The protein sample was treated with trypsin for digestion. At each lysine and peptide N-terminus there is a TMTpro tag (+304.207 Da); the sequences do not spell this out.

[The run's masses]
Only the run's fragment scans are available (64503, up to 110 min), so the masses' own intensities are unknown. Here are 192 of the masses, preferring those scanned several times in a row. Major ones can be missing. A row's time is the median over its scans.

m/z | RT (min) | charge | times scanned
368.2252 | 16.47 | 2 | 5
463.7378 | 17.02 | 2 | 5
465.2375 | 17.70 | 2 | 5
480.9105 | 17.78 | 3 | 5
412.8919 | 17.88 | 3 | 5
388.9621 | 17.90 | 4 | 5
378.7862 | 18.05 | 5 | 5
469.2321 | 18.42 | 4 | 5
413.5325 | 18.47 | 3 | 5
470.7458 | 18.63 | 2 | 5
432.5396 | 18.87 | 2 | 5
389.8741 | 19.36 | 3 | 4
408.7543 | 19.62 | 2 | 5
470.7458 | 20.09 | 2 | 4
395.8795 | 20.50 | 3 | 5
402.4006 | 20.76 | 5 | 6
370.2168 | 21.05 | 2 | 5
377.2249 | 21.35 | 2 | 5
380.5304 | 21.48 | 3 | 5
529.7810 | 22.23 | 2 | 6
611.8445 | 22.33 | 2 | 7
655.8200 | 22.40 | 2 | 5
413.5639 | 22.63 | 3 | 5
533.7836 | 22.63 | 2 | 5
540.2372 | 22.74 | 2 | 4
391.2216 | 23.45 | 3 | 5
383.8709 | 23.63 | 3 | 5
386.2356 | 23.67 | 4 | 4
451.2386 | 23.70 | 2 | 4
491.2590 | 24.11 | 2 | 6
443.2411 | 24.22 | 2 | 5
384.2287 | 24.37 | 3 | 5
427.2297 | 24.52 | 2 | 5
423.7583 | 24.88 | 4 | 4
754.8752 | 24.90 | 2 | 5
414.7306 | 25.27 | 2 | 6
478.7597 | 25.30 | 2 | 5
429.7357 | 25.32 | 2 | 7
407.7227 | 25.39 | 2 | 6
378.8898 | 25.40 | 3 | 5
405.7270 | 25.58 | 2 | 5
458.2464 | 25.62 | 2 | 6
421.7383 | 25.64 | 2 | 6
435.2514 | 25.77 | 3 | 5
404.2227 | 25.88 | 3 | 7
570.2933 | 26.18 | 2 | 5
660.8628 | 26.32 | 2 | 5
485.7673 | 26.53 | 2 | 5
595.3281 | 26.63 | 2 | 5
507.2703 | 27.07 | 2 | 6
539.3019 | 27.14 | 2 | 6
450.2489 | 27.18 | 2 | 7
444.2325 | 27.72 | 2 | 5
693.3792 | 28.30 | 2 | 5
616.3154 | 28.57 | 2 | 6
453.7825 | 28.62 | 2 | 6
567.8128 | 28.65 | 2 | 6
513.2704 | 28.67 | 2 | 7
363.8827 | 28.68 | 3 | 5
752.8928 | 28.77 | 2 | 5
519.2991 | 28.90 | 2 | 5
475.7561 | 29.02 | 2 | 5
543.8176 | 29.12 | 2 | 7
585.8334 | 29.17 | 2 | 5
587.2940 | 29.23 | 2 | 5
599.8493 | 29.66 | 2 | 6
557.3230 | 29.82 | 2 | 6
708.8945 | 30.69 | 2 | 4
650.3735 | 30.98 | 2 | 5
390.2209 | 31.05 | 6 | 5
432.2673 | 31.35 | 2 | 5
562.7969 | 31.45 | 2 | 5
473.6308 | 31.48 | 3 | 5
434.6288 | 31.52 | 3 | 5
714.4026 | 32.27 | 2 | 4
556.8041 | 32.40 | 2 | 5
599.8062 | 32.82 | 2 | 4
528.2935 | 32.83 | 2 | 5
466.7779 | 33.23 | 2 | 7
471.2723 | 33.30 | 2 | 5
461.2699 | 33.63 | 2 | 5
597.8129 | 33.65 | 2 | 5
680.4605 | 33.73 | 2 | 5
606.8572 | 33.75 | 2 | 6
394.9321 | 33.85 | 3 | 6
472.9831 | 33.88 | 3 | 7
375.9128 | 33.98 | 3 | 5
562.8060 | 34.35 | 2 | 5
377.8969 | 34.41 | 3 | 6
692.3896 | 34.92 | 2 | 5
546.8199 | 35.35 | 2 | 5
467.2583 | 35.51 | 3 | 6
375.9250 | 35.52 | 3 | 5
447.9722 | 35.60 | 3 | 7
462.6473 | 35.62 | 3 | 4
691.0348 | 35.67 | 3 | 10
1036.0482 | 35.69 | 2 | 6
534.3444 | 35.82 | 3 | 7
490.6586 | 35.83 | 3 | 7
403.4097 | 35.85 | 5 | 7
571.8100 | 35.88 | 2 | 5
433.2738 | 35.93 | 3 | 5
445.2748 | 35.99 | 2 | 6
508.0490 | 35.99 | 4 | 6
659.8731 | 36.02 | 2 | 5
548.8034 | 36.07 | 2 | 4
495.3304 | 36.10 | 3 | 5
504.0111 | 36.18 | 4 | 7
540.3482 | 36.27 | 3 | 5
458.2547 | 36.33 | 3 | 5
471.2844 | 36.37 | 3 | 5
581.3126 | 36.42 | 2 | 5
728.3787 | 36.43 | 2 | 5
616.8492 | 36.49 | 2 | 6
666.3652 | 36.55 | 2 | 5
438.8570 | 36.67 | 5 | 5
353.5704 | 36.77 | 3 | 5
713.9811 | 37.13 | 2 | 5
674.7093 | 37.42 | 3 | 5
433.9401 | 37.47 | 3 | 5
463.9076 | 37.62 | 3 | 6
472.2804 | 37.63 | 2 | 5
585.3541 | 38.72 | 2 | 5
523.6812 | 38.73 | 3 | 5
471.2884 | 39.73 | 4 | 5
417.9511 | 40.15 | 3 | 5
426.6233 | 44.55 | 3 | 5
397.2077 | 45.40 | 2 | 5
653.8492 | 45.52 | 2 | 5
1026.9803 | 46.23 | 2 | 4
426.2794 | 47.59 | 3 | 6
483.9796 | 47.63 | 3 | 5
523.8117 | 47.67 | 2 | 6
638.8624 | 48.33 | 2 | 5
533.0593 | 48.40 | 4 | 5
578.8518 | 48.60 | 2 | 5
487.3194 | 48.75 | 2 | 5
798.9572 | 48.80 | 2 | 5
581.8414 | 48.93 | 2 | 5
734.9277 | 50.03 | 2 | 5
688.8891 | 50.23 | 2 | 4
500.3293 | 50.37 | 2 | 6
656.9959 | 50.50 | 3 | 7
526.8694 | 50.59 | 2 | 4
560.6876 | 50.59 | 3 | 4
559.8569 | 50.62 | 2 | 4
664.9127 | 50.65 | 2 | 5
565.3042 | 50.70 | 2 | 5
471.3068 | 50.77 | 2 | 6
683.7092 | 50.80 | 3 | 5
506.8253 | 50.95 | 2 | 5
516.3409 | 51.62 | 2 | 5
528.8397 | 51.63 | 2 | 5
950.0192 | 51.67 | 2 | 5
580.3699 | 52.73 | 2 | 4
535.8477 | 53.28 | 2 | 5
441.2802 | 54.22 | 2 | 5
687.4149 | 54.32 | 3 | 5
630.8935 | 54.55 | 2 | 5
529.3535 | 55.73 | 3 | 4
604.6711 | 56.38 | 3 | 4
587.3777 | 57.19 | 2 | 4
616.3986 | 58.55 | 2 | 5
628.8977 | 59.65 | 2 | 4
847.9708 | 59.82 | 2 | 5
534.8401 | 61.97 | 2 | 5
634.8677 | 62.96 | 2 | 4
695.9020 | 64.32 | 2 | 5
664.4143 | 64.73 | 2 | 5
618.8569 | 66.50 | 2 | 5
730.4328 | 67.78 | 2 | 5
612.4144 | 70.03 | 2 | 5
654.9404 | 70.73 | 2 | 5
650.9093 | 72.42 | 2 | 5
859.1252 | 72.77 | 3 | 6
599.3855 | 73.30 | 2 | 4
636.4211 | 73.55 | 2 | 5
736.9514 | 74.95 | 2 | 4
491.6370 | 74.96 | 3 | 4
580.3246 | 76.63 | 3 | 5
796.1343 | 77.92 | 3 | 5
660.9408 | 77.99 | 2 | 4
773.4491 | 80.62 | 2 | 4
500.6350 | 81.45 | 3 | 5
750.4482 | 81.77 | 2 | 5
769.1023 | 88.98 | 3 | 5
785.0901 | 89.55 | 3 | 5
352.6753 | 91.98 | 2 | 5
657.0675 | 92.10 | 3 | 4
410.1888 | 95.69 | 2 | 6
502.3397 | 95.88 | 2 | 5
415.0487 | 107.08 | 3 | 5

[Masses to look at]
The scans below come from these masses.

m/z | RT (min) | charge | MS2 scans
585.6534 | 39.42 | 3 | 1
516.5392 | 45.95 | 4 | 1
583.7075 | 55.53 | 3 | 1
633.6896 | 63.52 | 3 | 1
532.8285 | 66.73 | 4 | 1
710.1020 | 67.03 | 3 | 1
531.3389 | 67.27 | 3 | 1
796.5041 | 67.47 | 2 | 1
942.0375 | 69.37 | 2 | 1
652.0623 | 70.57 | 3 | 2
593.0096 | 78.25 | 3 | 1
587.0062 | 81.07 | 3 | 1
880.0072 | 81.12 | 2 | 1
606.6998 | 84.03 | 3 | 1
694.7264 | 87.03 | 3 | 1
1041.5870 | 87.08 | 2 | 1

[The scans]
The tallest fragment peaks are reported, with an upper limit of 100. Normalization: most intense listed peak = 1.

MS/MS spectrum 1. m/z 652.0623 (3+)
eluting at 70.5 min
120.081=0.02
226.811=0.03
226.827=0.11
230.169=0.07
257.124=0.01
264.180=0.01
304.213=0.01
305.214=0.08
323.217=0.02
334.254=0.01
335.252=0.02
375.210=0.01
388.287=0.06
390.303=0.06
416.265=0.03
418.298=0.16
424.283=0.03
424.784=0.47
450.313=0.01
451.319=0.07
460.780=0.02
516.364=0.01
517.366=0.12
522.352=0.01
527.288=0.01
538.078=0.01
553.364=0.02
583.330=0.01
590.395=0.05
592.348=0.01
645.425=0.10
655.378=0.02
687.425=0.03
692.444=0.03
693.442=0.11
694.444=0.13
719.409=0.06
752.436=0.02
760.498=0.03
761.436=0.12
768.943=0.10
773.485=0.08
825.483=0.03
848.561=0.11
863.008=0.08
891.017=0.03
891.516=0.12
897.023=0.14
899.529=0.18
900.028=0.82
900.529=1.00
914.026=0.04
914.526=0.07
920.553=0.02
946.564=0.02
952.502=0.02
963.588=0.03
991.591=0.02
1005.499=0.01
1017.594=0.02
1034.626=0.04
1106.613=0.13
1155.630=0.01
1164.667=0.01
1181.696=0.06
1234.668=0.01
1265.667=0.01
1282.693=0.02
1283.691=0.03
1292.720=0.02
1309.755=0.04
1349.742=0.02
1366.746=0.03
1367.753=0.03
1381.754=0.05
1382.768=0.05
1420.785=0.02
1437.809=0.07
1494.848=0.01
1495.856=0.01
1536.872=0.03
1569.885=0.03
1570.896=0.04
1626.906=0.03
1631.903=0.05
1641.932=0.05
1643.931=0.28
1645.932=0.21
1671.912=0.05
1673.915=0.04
Interpreted peaks: y1 +K at 451.319; y2 2+ +R at 304.213; y5 +AGI at 848.561; y5 2+ at 424.784; y6 +D at 963.588; y7 +A at 1034.626; y8 +F at 1181.696; y9 +Q at 1309.755; y9 2+ at 655.378; y10 +Q at 1437.809; y10 2+ at 719.409; y11 +V at 1536.872; y11 2+ at 768.943; b1 +L at 418.298; b2 +V at 517.366; b3 +Q at 645.425; b4 +Q at 773.485; b5 +F at 920.553; b6 +A at 991.591; b7 +D at 1106.613; b9 +AG at 1234.668; b11 2+ +IR at 752.436; y2-NH3 at 590.395; y4-NH3 at 760.498; y6-NH3 at 946.564; y7-NH3 at 1017.594; y8-NH3 at 1164.667; y9-NH3 at 1292.720; y10-NH3 at 1420.785; a1 at 390.303; imm(F) at 120.081; tag ion at 305.214
First choice: LVQQFADAGIRK
Estimated confidence: 0.99

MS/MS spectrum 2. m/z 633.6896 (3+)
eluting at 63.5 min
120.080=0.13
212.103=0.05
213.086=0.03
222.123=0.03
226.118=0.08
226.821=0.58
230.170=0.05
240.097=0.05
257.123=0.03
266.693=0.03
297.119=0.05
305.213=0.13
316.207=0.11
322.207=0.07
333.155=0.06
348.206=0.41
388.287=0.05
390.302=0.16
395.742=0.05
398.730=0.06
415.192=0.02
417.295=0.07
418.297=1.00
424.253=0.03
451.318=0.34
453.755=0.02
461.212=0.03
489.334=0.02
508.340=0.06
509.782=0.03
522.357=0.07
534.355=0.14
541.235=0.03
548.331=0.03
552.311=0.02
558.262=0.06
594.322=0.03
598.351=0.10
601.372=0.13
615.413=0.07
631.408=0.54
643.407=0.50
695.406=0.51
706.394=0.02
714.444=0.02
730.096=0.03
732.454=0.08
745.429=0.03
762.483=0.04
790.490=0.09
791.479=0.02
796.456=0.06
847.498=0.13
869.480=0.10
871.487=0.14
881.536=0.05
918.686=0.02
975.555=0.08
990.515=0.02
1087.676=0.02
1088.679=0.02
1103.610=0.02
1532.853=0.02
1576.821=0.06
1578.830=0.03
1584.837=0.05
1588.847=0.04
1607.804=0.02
Interpreted peaks: y1 +K at 451.318; y2 +M(+15.99) at 598.351; y3 +P at 695.406; y3 2+ at 348.206; y4 +T at 796.456; y4 2+ at 398.730; b1 +I at 418.297; b3 +PQ at 643.407; b5 +FG at 847.498; b6 +Q at 975.555; b7 +Q at 1103.610; y2-CH4SO at 534.355; y3-CH4SO at 631.408; y3-CH4SO 2+ at 316.207; y4-CH4SO at 732.454; y5-H2O 2+ at 453.755; a1 at 390.302; a3 at 615.413; internal PQ at 226.118; internal QQ at 257.123; internal QFG at 333.155; internal GQQT at 415.192; internal QFGQ at 461.212; internal PQFGQ at 558.262; imm(F) at 120.080; tag ion at 305.213
First choice: IPQFGQQTPM(+15.99)K
Estimated confidence: 0.90

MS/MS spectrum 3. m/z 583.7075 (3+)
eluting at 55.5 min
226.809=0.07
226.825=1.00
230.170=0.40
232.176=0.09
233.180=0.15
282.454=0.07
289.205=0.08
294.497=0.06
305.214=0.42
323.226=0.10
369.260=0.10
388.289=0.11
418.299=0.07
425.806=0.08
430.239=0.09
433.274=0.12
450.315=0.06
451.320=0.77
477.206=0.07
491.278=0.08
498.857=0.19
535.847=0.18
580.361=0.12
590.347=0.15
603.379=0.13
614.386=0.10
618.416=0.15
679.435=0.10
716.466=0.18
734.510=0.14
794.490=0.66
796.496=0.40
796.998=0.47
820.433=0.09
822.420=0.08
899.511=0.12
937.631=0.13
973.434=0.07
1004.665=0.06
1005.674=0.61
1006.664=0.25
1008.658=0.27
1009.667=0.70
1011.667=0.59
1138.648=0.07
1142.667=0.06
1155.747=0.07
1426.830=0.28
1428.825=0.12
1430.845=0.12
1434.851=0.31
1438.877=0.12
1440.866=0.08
Interpreted peaks: y1 +K at 451.320; y2 +E at 580.361; y3 +V at 679.435; y5 +GY at 899.511; b1 2+ +K at 369.260; b2 2+ +L at 425.806; b4 2+ +GY at 535.847; tag ion at 305.214
First choice: KLGYVEK
Estimated confidence: 0.90

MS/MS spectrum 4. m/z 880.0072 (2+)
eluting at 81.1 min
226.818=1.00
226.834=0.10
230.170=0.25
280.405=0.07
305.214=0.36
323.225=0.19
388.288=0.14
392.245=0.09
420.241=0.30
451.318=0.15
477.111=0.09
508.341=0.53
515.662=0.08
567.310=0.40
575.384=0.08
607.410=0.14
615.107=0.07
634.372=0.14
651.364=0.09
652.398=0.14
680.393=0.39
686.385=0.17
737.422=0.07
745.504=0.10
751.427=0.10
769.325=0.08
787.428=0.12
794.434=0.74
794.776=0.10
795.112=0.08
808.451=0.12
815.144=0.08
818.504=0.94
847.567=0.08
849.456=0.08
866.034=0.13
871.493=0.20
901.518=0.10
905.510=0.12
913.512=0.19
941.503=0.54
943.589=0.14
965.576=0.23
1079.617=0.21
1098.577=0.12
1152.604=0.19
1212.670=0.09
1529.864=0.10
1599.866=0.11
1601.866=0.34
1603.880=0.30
Interpreted peaks: y1 +K at 451.318; y2 +G at 508.341; y3 +V at 607.410; y5 +PN at 818.504; y6 +F at 965.576; y7 +N at 1079.617; b1 +D at 420.241; b2 +F at 567.310; b3 +I at 680.393; b4 +N at 794.434; b5 +F at 941.503; b7 +PN at 1152.604; a1 at 392.245; a3 at 652.398; a5 at 913.512; precursor-NH3 2+ at 871.493; tag ion at 305.214
First choice: DFINFPNVGK
Estimated confidence: 0.99

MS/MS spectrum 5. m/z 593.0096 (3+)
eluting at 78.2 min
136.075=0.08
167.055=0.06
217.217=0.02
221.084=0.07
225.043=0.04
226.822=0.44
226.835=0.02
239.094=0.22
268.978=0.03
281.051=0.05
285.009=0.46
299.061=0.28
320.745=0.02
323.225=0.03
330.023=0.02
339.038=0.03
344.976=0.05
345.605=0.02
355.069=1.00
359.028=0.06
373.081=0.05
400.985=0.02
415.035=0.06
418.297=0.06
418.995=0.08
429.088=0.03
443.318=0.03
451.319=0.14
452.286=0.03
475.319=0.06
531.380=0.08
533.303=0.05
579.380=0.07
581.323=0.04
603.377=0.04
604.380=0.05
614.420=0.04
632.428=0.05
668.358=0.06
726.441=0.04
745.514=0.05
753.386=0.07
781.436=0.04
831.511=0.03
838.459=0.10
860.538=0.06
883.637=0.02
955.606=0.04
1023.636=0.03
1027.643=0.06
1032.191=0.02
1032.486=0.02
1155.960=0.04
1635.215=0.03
Interpreted peaks: y1 +K at 451.319; y2 +Q at 579.380; y3 +F at 726.441; b1 +F at 452.286; b2 +E at 581.323; b3 +S at 668.358; b4 +L at 781.436; b5 +G at 838.459
First choice: FESLGVNFQK
Estimated confidence: 0.90

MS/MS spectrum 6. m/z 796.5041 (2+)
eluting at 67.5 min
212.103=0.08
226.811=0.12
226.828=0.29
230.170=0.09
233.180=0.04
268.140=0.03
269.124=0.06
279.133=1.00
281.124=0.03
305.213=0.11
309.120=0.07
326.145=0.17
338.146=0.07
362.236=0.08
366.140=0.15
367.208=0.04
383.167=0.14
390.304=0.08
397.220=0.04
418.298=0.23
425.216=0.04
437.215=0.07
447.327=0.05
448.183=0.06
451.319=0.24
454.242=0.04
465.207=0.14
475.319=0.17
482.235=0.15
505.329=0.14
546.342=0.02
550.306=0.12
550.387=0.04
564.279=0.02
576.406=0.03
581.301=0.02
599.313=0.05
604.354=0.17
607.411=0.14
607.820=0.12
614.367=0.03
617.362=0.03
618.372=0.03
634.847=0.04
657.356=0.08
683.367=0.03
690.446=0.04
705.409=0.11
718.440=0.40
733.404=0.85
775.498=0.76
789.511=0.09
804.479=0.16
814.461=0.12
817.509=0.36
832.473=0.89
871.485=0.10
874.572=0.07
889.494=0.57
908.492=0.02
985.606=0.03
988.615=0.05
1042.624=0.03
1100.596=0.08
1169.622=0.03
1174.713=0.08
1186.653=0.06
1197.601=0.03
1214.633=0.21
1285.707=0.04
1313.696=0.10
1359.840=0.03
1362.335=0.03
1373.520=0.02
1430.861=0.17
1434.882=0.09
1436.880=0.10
Interpreted peaks: y1 +K at 451.319; y2 +V at 550.387; y3 +G at 607.411; y5 +PA at 775.498; y6 +V at 874.572; y7 +N at 988.615; y9 +SV at 1174.713; b1 +L at 418.298; b2 +S at 505.329; b4 +VN at 718.440; b5 +V at 817.509; b7 +PA at 985.606; b8 +G at 1042.624; a1 at 390.304; a3 at 576.406; a4 at 690.446; a5 at 789.511; tag ion at 305.213
First choice: LSVNVPAGVK
Estimated confidence: 0.99

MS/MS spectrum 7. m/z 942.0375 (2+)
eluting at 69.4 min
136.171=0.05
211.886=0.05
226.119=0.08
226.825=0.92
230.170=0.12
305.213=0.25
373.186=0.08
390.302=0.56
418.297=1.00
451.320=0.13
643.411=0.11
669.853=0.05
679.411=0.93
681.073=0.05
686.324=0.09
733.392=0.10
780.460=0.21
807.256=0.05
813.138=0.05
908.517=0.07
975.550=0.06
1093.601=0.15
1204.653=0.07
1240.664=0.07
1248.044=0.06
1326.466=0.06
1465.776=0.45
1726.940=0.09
Compared with scan 2, this peptide measures about 15.99 Da lighter. Recurring here: scan 2's b1, b3, b6 and y1. Shifted by that mass: scan 2's y3 to 679.411, y4 to 780.460.
Interpreted peaks: y1 +K at 451.320; y3 +PM at 679.411; y4 +T at 780.460; y5 +Q at 908.517; y7 +GQ at 1093.601; y8 +F at 1240.664; y10 +PQ at 1465.776; y10 2+ at 733.392; b1 +I at 418.297; b3 +PQ at 643.411; b6 +FGQ at 975.550; b8 +QT at 1204.653; a1 at 390.302; internal PQ at 226.119; internal PQF at 373.186; internal PQFGQQ at 686.324; tag ion at 305.213
First choice: IPQFGQQTPMK
Estimated confidence: 0.99

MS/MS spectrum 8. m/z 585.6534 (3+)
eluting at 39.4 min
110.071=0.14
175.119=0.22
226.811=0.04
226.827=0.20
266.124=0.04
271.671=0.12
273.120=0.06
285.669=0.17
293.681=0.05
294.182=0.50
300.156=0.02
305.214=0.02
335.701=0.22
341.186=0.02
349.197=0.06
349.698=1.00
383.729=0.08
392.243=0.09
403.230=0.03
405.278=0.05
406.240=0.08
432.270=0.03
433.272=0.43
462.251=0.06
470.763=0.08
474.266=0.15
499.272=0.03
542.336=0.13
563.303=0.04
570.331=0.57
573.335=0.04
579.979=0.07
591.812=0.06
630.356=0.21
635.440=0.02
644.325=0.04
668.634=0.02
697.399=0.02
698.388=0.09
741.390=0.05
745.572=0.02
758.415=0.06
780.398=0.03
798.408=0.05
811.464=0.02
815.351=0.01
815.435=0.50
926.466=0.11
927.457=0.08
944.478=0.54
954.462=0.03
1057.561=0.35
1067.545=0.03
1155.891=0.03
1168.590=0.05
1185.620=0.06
Interpreted peaks: y1 +R at 175.119; y3 +LD at 403.230; y4 +A at 474.266; y5 +V at 573.335; y6 +G at 630.356; y7 +Q at 758.415; y8 +G at 815.435; y9 +E at 944.478; y10 +I at 1057.561; y11 +Q at 1185.620; b1 +Q at 433.272; b2 +H at 570.331; b2 2+ at 285.669; b3 +Q at 698.388; b3 2+ at 349.698; b4 2+ +I at 406.240; b5 2+ +E at 470.763; b6 2+ +G at 499.272; b7 2+ +Q at 563.303; b8 2+ +G at 591.812; y2-NH3 at 273.120; y7-NH3 at 741.390; y8-NH3 at 798.408; y9-H2O at 926.466; y9-NH3 at 927.457; y11-NH3 at 1168.590; b3-NH3 2+ at 341.186; b5-NH3 2+ at 462.251; a1 at 405.278; a2 at 542.336; precursor-NH3 3+ at 579.979; internal HQ at 266.124; internal IEG at 300.156; imm(H) at 110.071; tag ion at 305.214
First choice: QHQIEGQGVALDR
Estimated confidence: 0.99

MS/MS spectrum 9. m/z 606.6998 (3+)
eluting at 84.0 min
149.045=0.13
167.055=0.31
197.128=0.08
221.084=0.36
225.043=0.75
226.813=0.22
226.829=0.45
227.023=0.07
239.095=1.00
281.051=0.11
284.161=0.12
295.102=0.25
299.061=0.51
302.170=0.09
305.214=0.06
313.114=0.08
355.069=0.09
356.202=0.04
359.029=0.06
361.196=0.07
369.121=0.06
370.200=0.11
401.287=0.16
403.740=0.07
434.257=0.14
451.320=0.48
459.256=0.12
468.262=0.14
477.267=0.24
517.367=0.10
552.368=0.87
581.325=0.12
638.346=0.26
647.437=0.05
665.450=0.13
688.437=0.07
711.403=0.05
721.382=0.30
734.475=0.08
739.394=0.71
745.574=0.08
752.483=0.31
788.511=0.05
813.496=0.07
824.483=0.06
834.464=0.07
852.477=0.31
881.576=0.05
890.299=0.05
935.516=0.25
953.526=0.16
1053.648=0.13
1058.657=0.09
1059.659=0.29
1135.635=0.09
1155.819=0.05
Interpreted peaks: y1 +K at 451.320; y2 +T at 552.368; y3 +L at 665.450; y4 +S at 752.483; b1 +E at 434.257; b2 +F at 581.325; b3 +G at 638.346; b4 +T at 739.394; b5 +L at 852.477; b6 +T at 953.526; y3-H2O at 647.437; y4-H2O at 734.475; b4-H2O at 721.382; b5-H2O at 834.464; b6-H2O at 935.516; b8-H2O at 1135.635; a4 at 711.403; a5 at 824.483; internal TLS-H2O at 284.161; internal TLS at 302.170; tag ion at 305.214
First choice: EFGTLTLSLTK
Estimated confidence: 0.99

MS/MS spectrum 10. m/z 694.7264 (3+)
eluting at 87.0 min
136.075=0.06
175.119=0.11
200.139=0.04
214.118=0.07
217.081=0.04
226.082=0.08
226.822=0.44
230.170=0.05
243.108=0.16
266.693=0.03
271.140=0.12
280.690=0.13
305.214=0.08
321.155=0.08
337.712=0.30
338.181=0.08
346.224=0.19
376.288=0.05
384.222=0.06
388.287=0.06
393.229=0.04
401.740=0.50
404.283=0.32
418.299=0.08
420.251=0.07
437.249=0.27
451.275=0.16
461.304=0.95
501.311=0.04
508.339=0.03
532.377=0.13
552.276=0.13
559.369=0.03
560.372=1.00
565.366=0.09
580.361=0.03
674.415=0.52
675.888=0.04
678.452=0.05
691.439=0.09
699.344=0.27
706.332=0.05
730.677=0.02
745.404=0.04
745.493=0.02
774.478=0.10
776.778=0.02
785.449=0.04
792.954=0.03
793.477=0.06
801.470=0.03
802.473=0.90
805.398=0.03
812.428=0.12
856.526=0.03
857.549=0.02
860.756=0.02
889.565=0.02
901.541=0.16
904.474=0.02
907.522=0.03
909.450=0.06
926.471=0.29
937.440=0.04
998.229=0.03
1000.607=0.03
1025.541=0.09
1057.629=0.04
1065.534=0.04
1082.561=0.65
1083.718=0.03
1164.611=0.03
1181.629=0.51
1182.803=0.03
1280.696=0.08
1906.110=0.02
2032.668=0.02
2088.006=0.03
Interpreted peaks: y1 +R at 175.119; y2 +Y at 338.181; y3 +V at 437.249; y4 +D at 552.276; y5 +F at 699.344; y6 +L at 812.428; y7 +N at 926.471; y8 +V at 1025.541; y9 +G at 1082.561; y10 +V at 1181.629; y11 +V at 1280.696; b1 +V at 404.283; b2 +G at 461.304; b3 +V at 560.372; b4 +N at 674.415; b5 +Q at 802.473; b6 +V at 901.541; b7 +V at 1000.607; b8 +G at 1057.629; y2-NH3 at 321.155; y7-NH3 at 909.450; y9-NH3 at 1065.534; y10-NH3 at 1164.611; b5-NH3 at 785.449; a1 at 376.288; a3 at 532.377; a5 at 774.478; internal VN at 214.118; internal NQ at 243.108; internal GVN at 271.140; internal QVVG at 384.222; imm(Y) at 136.075; tag ion at 305.214
First choice: VGVNQVVGVNLFDVYR
Estimated confidence: 0.99

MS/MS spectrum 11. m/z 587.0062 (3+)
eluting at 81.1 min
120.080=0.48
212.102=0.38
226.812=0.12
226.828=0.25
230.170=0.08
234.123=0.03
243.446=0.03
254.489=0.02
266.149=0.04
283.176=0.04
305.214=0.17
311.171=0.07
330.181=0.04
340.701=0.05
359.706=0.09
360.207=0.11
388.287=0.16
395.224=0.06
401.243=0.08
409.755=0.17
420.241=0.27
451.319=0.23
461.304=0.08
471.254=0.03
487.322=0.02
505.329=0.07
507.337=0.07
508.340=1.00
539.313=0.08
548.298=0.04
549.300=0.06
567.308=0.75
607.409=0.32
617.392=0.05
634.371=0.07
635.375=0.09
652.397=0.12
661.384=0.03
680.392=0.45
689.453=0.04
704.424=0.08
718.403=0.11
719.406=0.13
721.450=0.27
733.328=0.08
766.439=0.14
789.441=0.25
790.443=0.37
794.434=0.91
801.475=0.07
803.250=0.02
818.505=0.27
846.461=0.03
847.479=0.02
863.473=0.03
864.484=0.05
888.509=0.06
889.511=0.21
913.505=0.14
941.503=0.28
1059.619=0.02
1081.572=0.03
Same neutral mass as scan 4, in a different charge state and at about the same time. Shared peaks include scan 4's b2, b3, b4, b5, y1, y2, y3 and y5.
Interpreted peaks: y1 +K at 451.319; y2 +G at 508.340; y3 +V at 607.409; y4 +N at 721.450; y5 +P at 818.505; y5 2+ at 409.755; b1 +D at 420.241; b2 +F at 567.308; b3 +I at 680.392; b4 +N at 794.434; b5 +F at 941.503; y4-NH3 at 704.424; y5-NH3 at 801.475; y5-NH3 2+ at 401.243; b2-H2O at 549.300; a2 at 539.313; a3 at 652.397; a4 at 766.439; a5 at 913.505; internal PN at 212.102; internal PNV at 311.171; imm(F) at 120.080; tag ion at 305.214
First choice: DFINFPNVGK
Estimated confidence: 0.99

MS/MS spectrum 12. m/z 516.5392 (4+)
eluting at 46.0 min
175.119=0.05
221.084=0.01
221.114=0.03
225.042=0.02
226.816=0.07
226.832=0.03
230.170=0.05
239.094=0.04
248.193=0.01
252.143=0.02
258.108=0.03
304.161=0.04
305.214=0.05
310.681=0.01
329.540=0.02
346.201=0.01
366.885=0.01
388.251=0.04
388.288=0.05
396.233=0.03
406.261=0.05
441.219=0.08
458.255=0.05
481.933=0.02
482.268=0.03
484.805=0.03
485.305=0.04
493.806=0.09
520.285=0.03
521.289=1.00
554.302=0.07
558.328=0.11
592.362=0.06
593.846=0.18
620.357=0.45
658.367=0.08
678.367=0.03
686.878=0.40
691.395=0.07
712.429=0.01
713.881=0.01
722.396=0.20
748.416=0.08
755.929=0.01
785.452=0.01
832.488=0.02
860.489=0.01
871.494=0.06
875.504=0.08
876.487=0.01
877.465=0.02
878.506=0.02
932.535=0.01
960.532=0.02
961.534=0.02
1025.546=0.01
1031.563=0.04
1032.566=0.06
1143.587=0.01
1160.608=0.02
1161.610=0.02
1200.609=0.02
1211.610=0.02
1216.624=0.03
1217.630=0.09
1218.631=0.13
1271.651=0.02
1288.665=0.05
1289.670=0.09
Interpreted peaks: y1 +R at 175.119; y2 +E at 304.161; y3 +H at 441.219; y3 2+ at 221.114; y4 +L at 554.302; y5 2+ +K at 493.806; y5 3+ at 329.540; y6 2+ +E at 558.328; y7 2+ +A at 593.846; y7 3+ at 396.233; y8 2+ +E at 658.367; y9 2+ +G at 686.878; y9 3+ at 458.255; y10 2+ +A at 722.396; y10 3+ at 481.933; b1 +T at 406.261; b2 +D at 521.289; b3 +V at 620.357; b4 +A at 691.395; b5 +G at 748.416; b6 +E at 877.465; y5-H2O 2+ at 484.805; y9-NH3 2+ at 678.367; y10-NH3 2+ at 713.881; b11-H2O 2+ at 871.494; a3 at 592.362; internal AGE at 258.108; tag ion at 305.214; y10 3+ 13C at 482.268
First choice: TDVAGEAEKLHER
Estimated confidence: 0.99

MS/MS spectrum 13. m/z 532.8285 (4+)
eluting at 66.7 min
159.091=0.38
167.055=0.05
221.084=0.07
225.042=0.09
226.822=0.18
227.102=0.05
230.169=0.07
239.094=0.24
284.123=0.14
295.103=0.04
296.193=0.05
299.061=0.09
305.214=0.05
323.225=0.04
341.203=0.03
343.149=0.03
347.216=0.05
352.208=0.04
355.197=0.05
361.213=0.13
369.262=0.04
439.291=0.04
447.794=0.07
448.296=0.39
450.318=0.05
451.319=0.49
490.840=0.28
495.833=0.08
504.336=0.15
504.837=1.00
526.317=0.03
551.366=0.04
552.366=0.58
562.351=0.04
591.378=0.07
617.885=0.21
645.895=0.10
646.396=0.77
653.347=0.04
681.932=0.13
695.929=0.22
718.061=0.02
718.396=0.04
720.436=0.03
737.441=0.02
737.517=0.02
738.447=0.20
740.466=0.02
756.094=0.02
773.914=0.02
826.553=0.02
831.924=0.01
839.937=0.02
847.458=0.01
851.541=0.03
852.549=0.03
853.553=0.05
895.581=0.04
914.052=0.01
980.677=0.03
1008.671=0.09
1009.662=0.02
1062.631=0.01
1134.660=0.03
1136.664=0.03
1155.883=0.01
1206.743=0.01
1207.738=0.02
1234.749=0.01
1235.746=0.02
Interpreted peaks: y1 +K at 451.319; y2 +T at 552.366; y3 +W at 738.447; b1 +K at 737.517; b1 2+ at 369.262; b3 +AS at 895.581; b3 2+ at 448.296; b4 +I at 1008.671; b4 2+ at 504.837; b6 2+ +PE at 617.885; b7 2+ +G at 646.396; b8 2+ +V at 695.929; y3-H2O at 720.436; y3-NH3 2+ at 361.213; b3-H2O 2+ at 439.291; b4-H2O 2+ at 495.833; a4 at 980.677; internal PE at 227.102; internal PEG at 284.123; imm(W) at 159.091; tag ion at 305.214
First choice: KASIPEGVWTK
Estimated confidence: 0.99

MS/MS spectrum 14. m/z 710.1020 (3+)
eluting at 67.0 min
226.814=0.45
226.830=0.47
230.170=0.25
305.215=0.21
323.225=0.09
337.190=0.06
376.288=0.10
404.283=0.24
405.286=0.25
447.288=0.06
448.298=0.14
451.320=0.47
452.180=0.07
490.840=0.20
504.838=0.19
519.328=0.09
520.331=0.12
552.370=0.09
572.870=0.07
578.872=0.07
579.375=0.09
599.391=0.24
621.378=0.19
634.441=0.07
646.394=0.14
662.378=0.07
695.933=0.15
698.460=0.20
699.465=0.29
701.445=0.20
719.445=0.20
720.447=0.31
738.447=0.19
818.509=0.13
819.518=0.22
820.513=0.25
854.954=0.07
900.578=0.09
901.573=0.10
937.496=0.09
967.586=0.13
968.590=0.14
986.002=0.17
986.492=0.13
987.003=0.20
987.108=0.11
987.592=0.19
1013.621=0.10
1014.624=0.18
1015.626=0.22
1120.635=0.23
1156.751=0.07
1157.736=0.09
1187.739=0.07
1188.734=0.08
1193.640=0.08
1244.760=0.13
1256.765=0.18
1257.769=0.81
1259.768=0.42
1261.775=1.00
The same neutral mass as scan 13, at another charge and at about the same time. The peaks in common include that scan's b3 2+, b4 2+, b7 2+, b8 2+, y1, y2 and y3.
Interpreted peaks: y1 +K at 451.320; y2 +T at 552.370; y3 +W at 738.447; y7 at 1120.635; b3 2+ +KAS at 448.298; b4 2+ +I at 504.838; b7 2+ +PEG at 646.394; b8 2+ +V at 695.933; tag ion at 305.215
First choice: KASIPEGVWTK
Estimated confidence: 0.99

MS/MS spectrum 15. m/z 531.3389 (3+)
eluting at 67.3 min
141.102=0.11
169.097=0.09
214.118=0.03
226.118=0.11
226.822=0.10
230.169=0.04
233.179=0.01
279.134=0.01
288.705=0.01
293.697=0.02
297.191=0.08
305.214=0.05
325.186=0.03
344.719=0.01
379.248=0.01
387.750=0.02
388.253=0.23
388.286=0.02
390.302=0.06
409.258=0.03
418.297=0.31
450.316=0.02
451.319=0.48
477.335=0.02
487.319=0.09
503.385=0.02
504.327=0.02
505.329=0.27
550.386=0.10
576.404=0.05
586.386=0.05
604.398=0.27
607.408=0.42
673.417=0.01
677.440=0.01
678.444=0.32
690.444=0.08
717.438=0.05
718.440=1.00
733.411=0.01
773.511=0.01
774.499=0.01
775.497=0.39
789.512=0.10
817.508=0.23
The same neutral mass as scan 6, in a different charge state and at about the same time. The peaks in common include that scan's b1, b2, b4, b5, y1, y2, y3 and y5.
Interpreted peaks: y1 +K at 451.319; y2 +V at 550.386; y3 +G at 607.408; y4 +A at 678.444; y5 +P at 775.497; y5 2+ at 388.253; b1 +L at 418.297; b2 +S at 505.329; b3 +V at 604.398; b4 +N at 718.440; b5 +V at 817.508; b2-H2O at 487.319; b3-H2O at 586.386; a1 at 390.302; a2 at 477.335; a3 at 576.404; a4 at 690.444; a5 at 789.512; internal PA-CO at 141.102; internal PA at 169.097; internal VN at 214.118; internal PAG at 226.118; internal VPAG at 325.186; tag ion at 305.214
First choice: LSVNVPAGVK
Estimated confidence: 0.99

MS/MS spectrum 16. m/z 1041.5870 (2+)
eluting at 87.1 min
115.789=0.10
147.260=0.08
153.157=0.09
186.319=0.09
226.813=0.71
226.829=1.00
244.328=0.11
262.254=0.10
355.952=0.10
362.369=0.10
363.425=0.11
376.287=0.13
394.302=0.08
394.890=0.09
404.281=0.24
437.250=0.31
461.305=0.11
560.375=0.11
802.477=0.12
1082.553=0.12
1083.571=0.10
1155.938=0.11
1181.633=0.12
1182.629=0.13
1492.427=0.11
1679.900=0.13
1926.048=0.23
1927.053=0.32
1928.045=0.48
Same neutral mass as scan 10, in a different charge state and at about the same time. The peaks in common include scan 10's b1, b2, b3, b5, y3, y9 and y10.
Interpreted peaks: y3 +VYR at 437.250; y9 at 1082.553; y10 +V at 1181.633; b1 +V at 404.281; b2 +G at 461.305; b3 +V at 560.375; b5 +NQ at 802.477; a1 at 376.287; y10 13C at 1182.629
First choice: VGVNQVVGVNLFDVYR
Estimated confidence: 0.90

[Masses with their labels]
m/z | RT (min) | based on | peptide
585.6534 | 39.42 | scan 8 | QHQIEGQGVALDR
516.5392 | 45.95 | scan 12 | TDVAGEAEKLHER
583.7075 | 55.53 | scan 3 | KLGYVEK
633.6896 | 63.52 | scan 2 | IPQFGQQTPM(+15.99)K
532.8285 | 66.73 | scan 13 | KASIPEGVWTK
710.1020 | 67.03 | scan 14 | KASIPEGVWTK
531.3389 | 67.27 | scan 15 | LSVNVPAGVK
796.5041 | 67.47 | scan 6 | LSVNVPAGVK
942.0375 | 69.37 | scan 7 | IPQFGQQTPMK
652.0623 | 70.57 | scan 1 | LVQQFADAGIRK
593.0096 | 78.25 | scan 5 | FESLGVNFQK
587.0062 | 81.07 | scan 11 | DFINFPNVGK
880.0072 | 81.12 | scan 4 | DFINFPNVGK
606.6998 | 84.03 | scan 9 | EFGTLTLSLTK
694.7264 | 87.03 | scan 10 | VGVNQVVGVNLFDVYR
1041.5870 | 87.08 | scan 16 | VGVNQVVGVNLFDVYR